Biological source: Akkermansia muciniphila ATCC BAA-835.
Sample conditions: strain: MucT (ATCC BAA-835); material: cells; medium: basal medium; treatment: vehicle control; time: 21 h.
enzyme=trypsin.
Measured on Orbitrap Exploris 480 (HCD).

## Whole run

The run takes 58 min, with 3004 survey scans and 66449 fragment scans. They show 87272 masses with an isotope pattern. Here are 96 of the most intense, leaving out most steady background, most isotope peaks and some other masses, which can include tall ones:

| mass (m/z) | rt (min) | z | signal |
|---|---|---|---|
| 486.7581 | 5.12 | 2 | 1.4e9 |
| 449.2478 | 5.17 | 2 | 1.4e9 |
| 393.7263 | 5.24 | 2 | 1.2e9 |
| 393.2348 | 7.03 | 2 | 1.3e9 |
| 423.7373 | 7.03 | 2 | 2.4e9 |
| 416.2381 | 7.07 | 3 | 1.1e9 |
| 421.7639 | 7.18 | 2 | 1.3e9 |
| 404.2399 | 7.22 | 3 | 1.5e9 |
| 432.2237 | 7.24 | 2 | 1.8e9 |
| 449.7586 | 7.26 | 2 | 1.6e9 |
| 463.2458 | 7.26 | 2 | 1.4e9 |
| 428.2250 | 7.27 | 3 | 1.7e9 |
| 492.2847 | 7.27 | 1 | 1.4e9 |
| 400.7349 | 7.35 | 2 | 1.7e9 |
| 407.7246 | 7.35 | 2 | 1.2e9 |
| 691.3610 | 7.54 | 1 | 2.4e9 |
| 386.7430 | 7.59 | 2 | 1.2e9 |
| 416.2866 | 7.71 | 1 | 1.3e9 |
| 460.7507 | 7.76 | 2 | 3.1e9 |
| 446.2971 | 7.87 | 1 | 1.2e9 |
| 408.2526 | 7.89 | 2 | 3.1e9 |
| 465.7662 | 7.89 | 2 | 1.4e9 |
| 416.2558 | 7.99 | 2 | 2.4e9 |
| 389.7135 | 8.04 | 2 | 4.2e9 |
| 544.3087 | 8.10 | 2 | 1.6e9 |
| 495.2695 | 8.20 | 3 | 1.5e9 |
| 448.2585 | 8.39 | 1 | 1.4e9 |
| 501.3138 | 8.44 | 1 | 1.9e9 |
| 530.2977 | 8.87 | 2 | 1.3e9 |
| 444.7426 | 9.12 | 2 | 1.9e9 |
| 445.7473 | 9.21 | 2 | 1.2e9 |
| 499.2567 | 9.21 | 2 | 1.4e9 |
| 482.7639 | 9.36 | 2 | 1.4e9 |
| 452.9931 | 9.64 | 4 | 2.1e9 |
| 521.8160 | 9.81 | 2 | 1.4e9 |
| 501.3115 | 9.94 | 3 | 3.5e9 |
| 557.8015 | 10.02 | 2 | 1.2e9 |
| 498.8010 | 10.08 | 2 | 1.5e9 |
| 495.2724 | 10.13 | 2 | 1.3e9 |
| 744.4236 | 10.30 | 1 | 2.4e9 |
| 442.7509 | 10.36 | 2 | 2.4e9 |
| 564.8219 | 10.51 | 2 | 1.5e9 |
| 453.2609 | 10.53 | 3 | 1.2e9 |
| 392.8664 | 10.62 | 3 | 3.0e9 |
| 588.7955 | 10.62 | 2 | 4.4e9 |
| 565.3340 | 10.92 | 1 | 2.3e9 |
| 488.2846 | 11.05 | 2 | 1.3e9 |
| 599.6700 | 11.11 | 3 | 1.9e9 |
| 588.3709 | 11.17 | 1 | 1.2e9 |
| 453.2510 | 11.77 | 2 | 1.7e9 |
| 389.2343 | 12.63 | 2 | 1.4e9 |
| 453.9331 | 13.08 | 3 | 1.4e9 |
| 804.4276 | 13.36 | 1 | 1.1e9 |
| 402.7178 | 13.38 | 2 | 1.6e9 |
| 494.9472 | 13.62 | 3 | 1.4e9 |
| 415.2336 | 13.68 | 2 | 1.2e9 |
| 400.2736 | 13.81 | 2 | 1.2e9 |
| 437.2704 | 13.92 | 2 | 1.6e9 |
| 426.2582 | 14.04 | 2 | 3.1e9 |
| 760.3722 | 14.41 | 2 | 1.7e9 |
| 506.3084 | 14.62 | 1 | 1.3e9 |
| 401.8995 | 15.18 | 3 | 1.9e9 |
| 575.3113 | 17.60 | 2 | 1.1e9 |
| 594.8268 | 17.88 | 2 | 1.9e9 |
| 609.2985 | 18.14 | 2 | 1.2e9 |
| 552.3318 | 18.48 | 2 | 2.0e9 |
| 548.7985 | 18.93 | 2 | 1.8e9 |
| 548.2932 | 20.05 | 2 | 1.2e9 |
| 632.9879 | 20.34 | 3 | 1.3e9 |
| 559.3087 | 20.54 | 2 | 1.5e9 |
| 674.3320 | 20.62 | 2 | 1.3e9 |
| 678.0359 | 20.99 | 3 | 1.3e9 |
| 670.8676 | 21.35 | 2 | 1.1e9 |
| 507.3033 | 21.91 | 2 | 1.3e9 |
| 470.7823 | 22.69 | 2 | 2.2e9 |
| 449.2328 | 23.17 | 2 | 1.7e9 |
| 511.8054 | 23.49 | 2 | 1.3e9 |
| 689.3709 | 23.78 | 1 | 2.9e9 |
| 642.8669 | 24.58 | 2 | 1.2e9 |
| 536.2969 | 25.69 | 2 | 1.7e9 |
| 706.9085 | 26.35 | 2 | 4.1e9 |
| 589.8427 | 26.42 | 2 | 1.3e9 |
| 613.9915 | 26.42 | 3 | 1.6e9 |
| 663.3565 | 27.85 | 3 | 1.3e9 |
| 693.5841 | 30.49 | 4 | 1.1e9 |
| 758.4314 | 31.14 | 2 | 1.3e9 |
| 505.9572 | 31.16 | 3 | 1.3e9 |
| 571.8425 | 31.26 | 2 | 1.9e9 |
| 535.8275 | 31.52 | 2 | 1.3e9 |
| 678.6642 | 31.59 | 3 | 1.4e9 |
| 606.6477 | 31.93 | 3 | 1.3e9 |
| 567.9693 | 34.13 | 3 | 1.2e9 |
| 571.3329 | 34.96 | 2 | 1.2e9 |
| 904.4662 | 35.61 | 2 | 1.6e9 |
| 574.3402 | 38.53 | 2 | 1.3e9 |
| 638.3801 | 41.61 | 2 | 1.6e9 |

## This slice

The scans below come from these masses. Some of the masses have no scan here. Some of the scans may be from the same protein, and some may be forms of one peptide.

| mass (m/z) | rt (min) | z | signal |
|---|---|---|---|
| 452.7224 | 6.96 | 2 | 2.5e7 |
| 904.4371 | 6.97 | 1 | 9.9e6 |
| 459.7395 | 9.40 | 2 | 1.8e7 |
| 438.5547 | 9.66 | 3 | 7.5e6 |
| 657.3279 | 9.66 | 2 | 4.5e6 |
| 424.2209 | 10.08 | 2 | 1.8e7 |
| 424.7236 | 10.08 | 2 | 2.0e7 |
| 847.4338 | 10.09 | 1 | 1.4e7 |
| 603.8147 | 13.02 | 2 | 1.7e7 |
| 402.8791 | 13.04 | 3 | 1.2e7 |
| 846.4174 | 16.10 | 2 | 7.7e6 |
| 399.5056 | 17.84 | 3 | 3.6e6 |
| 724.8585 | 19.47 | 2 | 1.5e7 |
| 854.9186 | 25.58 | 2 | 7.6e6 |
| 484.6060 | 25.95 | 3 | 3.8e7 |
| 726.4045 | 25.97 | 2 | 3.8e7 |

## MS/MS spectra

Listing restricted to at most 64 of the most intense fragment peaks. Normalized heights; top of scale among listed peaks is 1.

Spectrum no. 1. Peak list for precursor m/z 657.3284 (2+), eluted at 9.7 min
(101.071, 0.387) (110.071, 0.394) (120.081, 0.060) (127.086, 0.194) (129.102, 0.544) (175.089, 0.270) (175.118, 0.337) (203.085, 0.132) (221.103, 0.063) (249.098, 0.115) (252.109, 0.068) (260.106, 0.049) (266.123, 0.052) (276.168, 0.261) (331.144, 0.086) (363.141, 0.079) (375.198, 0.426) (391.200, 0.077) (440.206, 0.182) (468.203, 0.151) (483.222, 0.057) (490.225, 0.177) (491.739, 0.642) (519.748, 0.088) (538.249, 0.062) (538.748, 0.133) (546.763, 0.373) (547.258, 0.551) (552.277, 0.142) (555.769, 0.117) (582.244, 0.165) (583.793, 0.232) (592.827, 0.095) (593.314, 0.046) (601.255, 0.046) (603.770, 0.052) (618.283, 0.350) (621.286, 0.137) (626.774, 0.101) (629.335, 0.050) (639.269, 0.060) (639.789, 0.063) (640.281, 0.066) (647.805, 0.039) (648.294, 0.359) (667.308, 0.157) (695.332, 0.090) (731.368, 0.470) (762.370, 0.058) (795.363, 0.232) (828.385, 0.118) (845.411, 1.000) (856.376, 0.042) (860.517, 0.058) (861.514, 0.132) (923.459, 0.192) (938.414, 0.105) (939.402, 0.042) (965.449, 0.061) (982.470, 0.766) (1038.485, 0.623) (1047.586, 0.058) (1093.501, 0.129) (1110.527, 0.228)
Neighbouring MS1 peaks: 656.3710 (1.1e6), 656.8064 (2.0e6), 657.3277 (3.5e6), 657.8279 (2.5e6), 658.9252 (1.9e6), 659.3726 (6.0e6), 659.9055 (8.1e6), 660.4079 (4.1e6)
Putative peptide: FKDKQDFETR [99%]
Source protein: Biopolymer transporter ExbD (Amuc_0547, B2UP15)
Fragment assignments:
101.071  imm Q
120.081  imm F
175.118  y1
276.168  b2
391.200  b3
519.748  b8²⁺
552.277  y4
583.793  y9²⁺
629.335  b5-H2O
667.308  y5
762.370  b6
795.363  y6
923.459  y7
1038.485  b8
Likely also present: AMQHNLQDAER [z=2] - b2 203.085, b3 331.144, y3 375.198, b4 468.203, y4 490.225, b5 582.244, y5 618.283, b6 695.332, y6 731.368, y7 845.411, b8 938.414, y8 982.470, y9 1110.527

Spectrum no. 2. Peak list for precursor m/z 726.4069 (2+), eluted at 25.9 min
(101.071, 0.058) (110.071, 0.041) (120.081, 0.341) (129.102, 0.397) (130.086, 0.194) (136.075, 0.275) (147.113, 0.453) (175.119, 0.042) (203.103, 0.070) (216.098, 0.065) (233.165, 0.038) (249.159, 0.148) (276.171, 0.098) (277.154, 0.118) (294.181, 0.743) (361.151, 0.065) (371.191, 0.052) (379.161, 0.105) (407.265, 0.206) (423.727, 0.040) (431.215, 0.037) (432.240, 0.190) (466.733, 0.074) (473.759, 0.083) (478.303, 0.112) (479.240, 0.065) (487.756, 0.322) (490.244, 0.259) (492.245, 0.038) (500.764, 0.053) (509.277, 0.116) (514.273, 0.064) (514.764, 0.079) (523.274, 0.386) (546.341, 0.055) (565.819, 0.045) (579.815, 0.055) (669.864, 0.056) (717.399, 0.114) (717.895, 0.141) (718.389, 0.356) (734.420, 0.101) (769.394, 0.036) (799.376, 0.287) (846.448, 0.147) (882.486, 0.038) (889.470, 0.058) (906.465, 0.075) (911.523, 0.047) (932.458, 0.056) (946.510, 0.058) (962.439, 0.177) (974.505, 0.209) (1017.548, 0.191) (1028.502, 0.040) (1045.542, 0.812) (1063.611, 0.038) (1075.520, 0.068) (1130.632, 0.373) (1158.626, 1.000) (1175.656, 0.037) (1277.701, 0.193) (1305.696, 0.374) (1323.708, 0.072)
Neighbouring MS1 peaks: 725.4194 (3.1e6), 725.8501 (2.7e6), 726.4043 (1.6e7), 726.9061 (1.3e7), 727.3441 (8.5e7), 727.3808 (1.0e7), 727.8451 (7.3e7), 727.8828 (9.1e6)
Putative peptide: LYLRGDQQALFK [99%]
Source protein: Biopolymer transporter ExbD (Amuc_0547, B2UP15)
Fragment assignments:
101.071  imm Q
120.081  imm F
129.102  y1-H2O
130.086  y1-NH3
136.075  imm Y
147.113  y1
249.159  a2
276.171  y2-H2O
277.154  b2
294.181  y2
407.265  y3
423.727  b7²⁺
478.303  y4
479.240  b8-NH3²⁺
487.756  b8²⁺
514.273  b9-H2O²⁺
514.764  b9-NH3²⁺
523.274  b9²⁺
546.341  b4
579.815  b10²⁺
669.864  y11²⁺
717.399  p-H2O²⁺
717.895  p-NH3²⁺
718.389  b6
734.420  y6
846.448  b7
906.465  y8
946.510  a8
974.505  b8
1017.548  a9
1045.542  b9
1130.632  a10
1158.626  b10
1175.656  y10
1277.701  a11
1305.696  b11
Likely also present: NTYIYPPDPSMR [z=2] - y1 175.119, b2 216.098, b3 379.161, y4 490.244, b4 492.245, y7 799.376, y8 962.439, y9 1075.520

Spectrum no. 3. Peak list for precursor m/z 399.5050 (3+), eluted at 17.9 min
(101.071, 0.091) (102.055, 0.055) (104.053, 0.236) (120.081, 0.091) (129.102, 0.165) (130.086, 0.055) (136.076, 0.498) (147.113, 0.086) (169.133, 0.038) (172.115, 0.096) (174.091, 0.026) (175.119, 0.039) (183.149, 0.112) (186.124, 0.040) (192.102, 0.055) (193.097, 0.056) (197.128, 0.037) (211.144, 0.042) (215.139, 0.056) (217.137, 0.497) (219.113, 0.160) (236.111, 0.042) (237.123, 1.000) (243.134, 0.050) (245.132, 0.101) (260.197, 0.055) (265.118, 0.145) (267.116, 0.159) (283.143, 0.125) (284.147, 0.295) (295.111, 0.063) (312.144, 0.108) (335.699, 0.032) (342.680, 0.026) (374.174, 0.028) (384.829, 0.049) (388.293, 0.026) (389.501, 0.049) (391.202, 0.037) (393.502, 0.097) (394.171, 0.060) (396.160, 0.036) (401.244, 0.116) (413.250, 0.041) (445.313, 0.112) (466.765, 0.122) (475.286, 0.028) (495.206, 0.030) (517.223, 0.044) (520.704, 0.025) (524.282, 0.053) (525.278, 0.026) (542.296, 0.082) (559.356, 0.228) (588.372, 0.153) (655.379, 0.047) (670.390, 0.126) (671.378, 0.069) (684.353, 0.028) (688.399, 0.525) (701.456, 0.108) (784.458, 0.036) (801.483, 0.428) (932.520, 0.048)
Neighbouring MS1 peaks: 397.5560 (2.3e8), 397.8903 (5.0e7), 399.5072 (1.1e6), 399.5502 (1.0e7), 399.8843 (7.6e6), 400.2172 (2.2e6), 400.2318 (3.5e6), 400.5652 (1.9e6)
Putative peptide: unidentified
Seems to contain ions of: TYMLENGKLK [z=3] - y1 147.113, y2 260.197, b2 265.118, y3 388.293, b3 396.160, y4 445.313, y5 559.356, y6 688.399, y7 801.483, y8 932.520

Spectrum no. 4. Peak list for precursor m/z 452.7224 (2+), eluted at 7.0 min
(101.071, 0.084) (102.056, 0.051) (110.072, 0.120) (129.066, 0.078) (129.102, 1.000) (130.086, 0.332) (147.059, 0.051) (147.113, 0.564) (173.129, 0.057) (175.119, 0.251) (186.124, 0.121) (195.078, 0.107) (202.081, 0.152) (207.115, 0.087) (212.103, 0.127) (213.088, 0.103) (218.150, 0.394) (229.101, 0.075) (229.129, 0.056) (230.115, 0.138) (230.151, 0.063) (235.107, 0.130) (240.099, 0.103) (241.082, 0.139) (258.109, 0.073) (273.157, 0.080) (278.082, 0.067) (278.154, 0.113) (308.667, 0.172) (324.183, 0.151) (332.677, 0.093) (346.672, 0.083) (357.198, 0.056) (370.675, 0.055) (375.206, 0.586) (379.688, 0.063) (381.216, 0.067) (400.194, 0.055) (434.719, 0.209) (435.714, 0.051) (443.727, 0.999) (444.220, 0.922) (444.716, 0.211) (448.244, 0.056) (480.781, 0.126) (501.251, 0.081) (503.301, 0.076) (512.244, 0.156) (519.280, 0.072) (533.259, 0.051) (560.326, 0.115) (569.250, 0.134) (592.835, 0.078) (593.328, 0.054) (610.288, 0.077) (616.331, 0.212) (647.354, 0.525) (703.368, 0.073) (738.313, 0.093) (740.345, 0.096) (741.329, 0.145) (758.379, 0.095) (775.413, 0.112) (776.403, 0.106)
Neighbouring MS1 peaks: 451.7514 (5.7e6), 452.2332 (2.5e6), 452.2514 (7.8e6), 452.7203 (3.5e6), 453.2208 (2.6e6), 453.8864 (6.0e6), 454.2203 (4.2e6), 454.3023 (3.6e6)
Putative peptide: NSSPATKAE [90%]
Source protein: Biopolymer transporter ExbD (Amuc_0547, B2UP15)
Fragment assignments:
102.056  imm E
202.081  b2
308.667  y6²⁺
370.675  b8-NH3²⁺
448.244  y4
519.280  y5
616.331  y6
703.368  y7
740.345  b8-NH3

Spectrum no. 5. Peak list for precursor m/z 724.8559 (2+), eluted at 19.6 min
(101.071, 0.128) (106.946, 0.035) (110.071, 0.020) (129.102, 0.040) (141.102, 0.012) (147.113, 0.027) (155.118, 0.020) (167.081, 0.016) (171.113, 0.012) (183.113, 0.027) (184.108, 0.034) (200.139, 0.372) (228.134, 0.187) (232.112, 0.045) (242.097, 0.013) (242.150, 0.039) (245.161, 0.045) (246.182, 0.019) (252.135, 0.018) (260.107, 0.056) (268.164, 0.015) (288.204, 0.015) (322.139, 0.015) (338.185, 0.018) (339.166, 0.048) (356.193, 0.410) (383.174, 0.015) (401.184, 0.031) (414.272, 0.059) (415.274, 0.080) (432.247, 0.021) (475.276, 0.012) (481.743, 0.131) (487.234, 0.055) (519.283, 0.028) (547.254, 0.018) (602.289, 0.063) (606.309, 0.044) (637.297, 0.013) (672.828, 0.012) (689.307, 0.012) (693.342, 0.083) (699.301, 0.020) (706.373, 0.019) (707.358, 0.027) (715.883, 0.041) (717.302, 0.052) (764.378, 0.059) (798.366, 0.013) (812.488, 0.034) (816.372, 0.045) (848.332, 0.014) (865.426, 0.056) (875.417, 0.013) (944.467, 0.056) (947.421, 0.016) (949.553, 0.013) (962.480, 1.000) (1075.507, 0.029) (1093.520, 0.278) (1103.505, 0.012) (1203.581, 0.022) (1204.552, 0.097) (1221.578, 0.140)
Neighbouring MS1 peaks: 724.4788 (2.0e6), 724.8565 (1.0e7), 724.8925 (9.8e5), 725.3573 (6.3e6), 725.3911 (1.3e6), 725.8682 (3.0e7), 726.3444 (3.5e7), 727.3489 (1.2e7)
Putative peptide: NIQMPTASSSGEVK [99%]
Source protein: Biopolymer transporter ExbD (Amuc_0547, B2UP15)
Fragment assignments:
101.071  imm Q
129.102  y1-H2O
147.113  y1
200.139  a2
228.134  b2
232.112  int(QM-CO)
242.150  int(IQ)
246.182  y2
260.107  int(QM)
338.185  b3-H2O
339.166  b3-NH3
356.193  b3
401.184  int(MPTA)
432.247  y4
481.743  y10²⁺
487.234  b4
519.283  y5
602.289  y12-H2O²⁺
606.309  y6
693.342  y7
764.378  y8
865.426  y9
944.467  y10-H2O
962.480  y10
1075.507  y11-H2O
1093.520  y11
1204.552  y12-NH3
1221.578  y12

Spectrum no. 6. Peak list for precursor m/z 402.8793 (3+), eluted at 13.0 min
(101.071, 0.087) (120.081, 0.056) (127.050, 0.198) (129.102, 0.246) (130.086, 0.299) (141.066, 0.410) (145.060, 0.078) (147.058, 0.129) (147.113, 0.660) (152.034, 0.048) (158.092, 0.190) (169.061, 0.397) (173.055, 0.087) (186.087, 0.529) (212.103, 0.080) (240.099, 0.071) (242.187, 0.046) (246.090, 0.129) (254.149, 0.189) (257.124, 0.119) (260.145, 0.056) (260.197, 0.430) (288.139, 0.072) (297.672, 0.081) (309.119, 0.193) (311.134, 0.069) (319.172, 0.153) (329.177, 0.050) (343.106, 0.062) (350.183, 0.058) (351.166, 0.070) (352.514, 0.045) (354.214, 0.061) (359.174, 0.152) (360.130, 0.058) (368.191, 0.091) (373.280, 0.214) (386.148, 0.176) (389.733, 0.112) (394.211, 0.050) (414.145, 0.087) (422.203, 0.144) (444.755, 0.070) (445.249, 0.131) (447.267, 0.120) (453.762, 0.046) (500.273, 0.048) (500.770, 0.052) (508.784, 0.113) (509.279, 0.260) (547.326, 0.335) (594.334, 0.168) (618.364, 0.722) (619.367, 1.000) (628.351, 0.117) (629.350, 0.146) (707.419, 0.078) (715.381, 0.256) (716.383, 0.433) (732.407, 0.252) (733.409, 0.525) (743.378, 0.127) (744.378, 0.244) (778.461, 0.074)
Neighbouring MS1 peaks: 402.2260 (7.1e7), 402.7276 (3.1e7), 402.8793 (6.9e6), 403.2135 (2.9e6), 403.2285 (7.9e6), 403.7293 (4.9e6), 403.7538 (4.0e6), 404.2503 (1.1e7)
Putative peptide: GDQQALFKGSR [99%]
Source protein: Biopolymer transporter ExbD (Amuc_0547, B2UP15)
Fragment assignments:
101.071  imm Q
120.081  imm F
145.060  a2
158.092  y1-NH3
173.055  b2
297.672  y5²⁺
319.172  y3
354.214  y6²⁺
389.733  y7²⁺
444.755  y8-H2O²⁺
445.249  y8-NH3²⁺
447.267  y4
453.762  y8²⁺
508.784  y9-H2O²⁺
509.279  y9-NH3²⁺
594.334  y5
707.419  y6
778.461  y7

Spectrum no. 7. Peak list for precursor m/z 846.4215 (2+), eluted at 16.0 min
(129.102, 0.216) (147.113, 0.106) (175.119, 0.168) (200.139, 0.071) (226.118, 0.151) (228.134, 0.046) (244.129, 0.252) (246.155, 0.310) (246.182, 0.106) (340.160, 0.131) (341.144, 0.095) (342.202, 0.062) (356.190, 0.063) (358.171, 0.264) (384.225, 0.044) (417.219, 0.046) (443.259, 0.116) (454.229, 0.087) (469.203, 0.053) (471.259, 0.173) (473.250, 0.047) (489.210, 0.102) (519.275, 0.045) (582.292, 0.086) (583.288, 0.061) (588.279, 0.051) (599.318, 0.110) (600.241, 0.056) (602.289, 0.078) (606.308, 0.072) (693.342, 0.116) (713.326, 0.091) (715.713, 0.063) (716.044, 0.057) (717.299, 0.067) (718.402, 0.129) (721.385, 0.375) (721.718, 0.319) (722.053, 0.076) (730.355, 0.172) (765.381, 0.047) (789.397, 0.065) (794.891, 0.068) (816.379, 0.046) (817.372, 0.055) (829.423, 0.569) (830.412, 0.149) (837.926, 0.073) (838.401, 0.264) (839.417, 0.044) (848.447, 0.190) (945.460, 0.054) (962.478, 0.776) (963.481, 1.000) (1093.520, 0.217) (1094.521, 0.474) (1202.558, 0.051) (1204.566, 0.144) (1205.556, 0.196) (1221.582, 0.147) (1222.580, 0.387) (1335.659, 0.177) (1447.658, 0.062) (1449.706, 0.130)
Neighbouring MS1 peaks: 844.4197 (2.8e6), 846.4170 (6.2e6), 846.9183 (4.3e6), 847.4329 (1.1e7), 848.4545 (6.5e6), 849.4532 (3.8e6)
Against scan 5, the neutral mass is about 243.13 Da heavier. Recurring here: scan 5's y1, y2, y5, y6, y7, y10, y11 and y12. Moved by the same mass: scan 5's b2 to 471.259 (b4 here), b3 to 599.318 (b5 here), b4 to 730.355 (b6 here).
Putative peptide: DKNIQMPTASSSGEVK [99%]
Source protein: Biopolymer transporter ExbD (Amuc_0547, B2UP15)
Fragment assignments:
129.102  y1-H2O
147.113  y1
226.118  b2-H2O
244.129  b2
246.182  y2
340.160  b3-H2O
341.144  b3-NH3
356.190  int(NIQ)
358.171  b3
443.259  a4
454.229  b4-NH3
471.259  b4
519.275  y5
582.292  b5-NH3
599.318  b5
602.289  y12-H2O²⁺
606.308  y6
693.342  y7
713.326  b6-NH3
730.355  b6
945.460  y10-NH3
962.478  y10
1093.520  y11
1204.566  y12-NH3
1221.582  y12

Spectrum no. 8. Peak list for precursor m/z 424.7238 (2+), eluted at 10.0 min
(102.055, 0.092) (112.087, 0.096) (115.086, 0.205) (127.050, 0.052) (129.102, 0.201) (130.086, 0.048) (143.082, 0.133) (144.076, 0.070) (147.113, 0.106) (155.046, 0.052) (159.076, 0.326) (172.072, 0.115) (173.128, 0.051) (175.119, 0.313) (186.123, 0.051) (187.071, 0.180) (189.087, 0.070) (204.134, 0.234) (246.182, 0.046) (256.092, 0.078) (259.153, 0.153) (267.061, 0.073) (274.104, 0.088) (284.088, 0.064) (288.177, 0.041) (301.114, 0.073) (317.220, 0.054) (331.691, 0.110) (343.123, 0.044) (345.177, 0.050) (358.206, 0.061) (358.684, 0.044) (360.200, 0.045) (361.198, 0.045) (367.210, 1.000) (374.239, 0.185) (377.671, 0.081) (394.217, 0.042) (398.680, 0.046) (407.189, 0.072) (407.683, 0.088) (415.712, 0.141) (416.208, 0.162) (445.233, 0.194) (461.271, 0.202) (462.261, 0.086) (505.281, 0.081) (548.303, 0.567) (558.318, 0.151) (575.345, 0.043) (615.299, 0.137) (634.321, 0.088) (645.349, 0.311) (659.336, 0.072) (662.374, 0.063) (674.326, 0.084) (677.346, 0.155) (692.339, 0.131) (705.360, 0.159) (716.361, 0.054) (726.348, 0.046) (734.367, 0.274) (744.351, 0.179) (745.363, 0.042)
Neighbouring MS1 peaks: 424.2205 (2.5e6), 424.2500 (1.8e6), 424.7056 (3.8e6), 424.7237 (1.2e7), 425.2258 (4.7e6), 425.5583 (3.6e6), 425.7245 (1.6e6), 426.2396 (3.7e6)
Putative peptide: AAAECGVVK selected as M+1 [85%]; else DASLMRR [5%]
Different peptides fit this precursor.
Source protein: Biopolymer transporter ExbD (Amuc_0547, B2UP15)
Fragment assignments, assuming the first:
102.055  imm E
115.086  a2
129.102  y1-H2O
130.086  y1-NH3
143.082  b2
147.113  y1
186.123  a3
246.182  y2
415.712  p-NH3²⁺
505.281  y5
634.321  y6
705.360  y7

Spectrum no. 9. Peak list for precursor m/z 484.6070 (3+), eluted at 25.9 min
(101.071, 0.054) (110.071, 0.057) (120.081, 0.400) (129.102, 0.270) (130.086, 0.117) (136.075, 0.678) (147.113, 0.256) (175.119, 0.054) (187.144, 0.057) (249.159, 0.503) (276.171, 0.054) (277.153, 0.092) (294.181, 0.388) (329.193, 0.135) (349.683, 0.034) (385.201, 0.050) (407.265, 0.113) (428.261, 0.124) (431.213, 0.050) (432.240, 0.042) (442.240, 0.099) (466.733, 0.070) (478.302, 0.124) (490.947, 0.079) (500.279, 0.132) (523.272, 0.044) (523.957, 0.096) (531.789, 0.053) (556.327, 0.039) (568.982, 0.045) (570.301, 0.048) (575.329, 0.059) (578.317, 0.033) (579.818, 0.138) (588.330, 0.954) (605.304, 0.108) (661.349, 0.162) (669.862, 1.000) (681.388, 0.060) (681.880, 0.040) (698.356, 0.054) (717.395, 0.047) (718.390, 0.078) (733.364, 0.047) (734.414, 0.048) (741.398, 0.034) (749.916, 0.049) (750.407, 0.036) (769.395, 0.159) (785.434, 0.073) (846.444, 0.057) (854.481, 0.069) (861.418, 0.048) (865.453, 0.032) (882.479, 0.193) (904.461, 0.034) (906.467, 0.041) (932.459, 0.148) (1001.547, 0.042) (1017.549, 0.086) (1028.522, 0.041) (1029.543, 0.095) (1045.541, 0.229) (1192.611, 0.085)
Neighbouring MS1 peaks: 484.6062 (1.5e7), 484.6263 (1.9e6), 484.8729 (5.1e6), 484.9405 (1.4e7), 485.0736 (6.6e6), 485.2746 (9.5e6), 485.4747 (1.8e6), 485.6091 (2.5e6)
The same neutral mass as scan 2, at another charge and at about the same time. Shared peaks include scan 2's b10²⁺, y1, y2, y3, y4, y6, y8 and y11²⁺.
Putative peptide: LYLRGDQQALFK [99%]
Source protein: Biopolymer transporter ExbD (Amuc_0547, B2UP15)
Fragment assignments:
101.071  imm Q
120.081  imm F
129.102  y1-H2O
130.086  y1-NH3
136.075  imm Y
147.113  y1
249.159  a2
276.171  y2-H2O
277.153  b2
294.181  y2
407.265  y3
442.240  int(LRGD)
478.302  y4
523.272  b9²⁺
531.789  y9²⁺
579.818  b10²⁺
588.330  y10²⁺
661.349  y11-NH3²⁺
669.862  y11²⁺
717.395  y6-NH3
718.390  b6
734.414  y6
846.444  b7
906.467  y8
1017.549  a9
1028.522  b9-NH3
1045.541  b9

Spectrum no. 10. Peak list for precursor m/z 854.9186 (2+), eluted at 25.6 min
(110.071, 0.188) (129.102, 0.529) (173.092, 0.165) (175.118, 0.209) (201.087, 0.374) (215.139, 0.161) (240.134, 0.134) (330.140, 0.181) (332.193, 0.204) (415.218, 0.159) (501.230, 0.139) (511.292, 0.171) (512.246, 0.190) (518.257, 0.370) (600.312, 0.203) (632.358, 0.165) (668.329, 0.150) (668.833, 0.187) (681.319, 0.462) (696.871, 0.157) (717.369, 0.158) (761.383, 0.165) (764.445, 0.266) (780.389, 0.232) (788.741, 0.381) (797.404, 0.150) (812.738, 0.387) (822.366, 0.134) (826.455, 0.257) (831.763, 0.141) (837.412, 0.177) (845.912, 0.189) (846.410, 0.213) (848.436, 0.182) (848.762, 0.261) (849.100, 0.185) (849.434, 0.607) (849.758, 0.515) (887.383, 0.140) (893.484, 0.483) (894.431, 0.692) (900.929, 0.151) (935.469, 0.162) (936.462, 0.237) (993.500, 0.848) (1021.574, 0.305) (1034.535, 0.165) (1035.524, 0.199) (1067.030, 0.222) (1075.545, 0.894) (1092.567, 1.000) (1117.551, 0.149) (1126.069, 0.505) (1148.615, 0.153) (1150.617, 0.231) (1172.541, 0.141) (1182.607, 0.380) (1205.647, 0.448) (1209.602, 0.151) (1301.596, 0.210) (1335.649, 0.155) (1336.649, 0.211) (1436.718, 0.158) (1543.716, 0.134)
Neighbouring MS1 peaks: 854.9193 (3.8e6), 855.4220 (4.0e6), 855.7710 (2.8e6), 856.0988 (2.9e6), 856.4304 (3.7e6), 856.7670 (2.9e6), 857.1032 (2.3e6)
Putative peptide: SANGC[Propionamide]IVVNVYGEGAGK [90%]
Source protein: Biopolymer transporter ExbD (Amuc_0547, B2UP15)
Fragment assignments:
129.102  y1-H2O
330.140  b4
332.193  y4
501.230  y6-NH3
518.257  y6
681.319  y7
780.389  y8
797.404  b8-H2O
845.912  p-H2O²⁺
846.410  p-NH3²⁺
894.431  y9
993.500  y10
1075.545  y11-NH3
1092.567  y11
1205.647  y12
1436.718  y14

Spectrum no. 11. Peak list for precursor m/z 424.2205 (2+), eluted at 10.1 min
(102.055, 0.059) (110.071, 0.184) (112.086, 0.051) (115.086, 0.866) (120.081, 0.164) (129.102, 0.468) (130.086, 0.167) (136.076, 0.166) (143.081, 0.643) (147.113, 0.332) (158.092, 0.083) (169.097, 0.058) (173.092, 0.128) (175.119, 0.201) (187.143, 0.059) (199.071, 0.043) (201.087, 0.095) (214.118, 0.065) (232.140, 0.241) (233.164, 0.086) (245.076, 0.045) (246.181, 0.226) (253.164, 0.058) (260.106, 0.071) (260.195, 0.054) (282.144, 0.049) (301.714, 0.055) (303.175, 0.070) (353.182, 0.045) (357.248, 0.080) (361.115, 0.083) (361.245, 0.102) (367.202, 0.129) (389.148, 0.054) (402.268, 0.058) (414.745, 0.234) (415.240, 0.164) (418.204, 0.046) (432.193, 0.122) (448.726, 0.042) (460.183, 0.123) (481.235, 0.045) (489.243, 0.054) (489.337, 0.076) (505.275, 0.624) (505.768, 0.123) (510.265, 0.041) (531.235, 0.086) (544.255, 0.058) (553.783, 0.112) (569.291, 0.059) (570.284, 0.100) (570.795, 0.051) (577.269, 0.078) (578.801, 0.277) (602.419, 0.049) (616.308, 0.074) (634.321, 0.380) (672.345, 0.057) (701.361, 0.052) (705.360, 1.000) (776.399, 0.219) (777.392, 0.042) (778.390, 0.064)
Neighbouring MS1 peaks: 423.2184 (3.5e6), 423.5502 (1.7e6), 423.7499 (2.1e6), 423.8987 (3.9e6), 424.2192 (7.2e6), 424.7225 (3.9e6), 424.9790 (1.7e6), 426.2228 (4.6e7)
Putative peptide: AAAECGVVK [99%]
Source protein: Biopolymer transporter ExbD (Amuc_0547, B2UP15)
Fragment assignments:
102.055  imm E
115.086  a2
129.102  y1-H2O
130.086  y1-NH3
143.081  b2
147.113  y1
173.092  int(AE-CO)
201.087  int(AE)
214.118  b3
246.181  y2
260.106  int(CGV)
353.182  y7²⁺
361.115  int(AECG)
389.148  int(ECGV)
402.268  y4
505.275  y5
616.308  y6-H2O
634.321  y6
705.360  y7
776.399  y8

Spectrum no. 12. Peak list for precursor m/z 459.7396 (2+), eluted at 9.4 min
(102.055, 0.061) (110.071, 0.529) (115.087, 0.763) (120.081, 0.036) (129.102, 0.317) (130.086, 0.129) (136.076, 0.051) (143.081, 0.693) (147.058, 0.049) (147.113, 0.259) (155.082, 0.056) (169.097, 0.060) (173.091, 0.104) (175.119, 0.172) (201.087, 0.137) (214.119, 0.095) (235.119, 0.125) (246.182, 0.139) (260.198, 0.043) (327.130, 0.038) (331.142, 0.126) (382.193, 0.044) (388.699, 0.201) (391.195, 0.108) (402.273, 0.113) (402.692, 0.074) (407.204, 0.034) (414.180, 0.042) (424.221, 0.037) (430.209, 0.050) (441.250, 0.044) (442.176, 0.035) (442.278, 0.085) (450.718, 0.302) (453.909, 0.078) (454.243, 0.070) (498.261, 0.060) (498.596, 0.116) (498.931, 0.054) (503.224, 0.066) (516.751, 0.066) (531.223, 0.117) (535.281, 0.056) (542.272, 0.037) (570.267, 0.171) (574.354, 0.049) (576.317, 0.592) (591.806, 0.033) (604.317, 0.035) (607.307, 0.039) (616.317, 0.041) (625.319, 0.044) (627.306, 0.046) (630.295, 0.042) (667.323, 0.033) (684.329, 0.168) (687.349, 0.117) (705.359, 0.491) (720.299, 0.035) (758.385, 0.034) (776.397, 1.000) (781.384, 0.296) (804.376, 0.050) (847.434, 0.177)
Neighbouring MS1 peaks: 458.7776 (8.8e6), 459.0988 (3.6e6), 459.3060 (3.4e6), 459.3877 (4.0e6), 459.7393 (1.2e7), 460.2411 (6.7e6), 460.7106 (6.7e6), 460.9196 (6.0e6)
Against scan 11, this peptide measures about 71.04 Da heavier. Recurring here: scan 11's b2, b3, y1, y2 and y4. Shifted by that mass, divided by the ion's charge: that scan's y5 to 576.317, y6 to 705.359, y7 to 776.397, y7²⁺ to 388.699, y8 to 847.434.
Putative peptide: AAAEC[Propionamide]GVVK [90%]
Source protein: Biopolymer transporter ExbD (Amuc_0547, B2UP15)
Fragment assignments:
102.055  imm E
115.087  a2
129.102  y1-H2O
130.086  y1-NH3
143.081  b2
147.113  y1
173.091  int(AE-CO)
201.087  int(AE)
214.119  b3
246.182  y2
331.142  int(C[Propionamide]GV)
388.699  y7²⁺
402.273  y4
424.221  y8²⁺
430.209  int(C[Propionamide]GVV)
576.317  y5
687.349  y6-H2O
705.359  y6
758.385  y7-H2O
776.397  y7
847.434  y8

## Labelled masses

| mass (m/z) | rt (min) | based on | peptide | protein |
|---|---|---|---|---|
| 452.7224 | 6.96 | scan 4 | NSSPATKAE | Biopolymer transporter ExbD (B2UP15) |
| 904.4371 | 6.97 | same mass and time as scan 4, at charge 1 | NSSPATKAE | Biopolymer transporter ExbD (B2UP15) |
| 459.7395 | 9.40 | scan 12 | AAAEC[Propionamide]GVVK | Biopolymer transporter ExbD (B2UP15) |
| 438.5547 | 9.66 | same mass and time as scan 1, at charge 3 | FKDKQDFETR | Biopolymer transporter ExbD (B2UP15) |
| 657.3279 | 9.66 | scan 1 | FKDKQDFETR | Biopolymer transporter ExbD (B2UP15) |
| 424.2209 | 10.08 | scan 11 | AAAECGVVK | Biopolymer transporter ExbD (B2UP15) |
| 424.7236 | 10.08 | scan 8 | AAAECGVVK selected as M+1 | Biopolymer transporter ExbD (B2UP15) |
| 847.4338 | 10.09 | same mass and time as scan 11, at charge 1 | AAAECGVVK | Biopolymer transporter ExbD (B2UP15) |
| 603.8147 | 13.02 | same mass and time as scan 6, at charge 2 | GDQQALFKGSR | Biopolymer transporter ExbD (B2UP15) |
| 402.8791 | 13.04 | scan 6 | GDQQALFKGSR | Biopolymer transporter ExbD (B2UP15) |
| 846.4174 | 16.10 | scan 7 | DKNIQMPTASSSGEVK | Biopolymer transporter ExbD (B2UP15) |
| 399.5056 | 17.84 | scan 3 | unassigned | - |
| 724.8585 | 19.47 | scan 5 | NIQMPTASSSGEVK | Biopolymer transporter ExbD (B2UP15) |
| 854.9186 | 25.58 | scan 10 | SANGC[Propionamide]IVVNVYGEGAGK | Biopolymer transporter ExbD (B2UP15) |
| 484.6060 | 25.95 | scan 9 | LYLRGDQQALFK | Biopolymer transporter ExbD (B2UP15) |
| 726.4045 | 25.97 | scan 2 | LYLRGDQQALFK | Biopolymer transporter ExbD (B2UP15) |

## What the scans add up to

- Scans 1, 2, 4, 5, 6, 7, 8, 9, 10, 11 and 12: 8 peptides of Biopolymer transporter ExbD (Amuc_0547, B2UP15). These scans cover residues 45-77, 113-137, 142-150 and 160-168 of its 168 residues.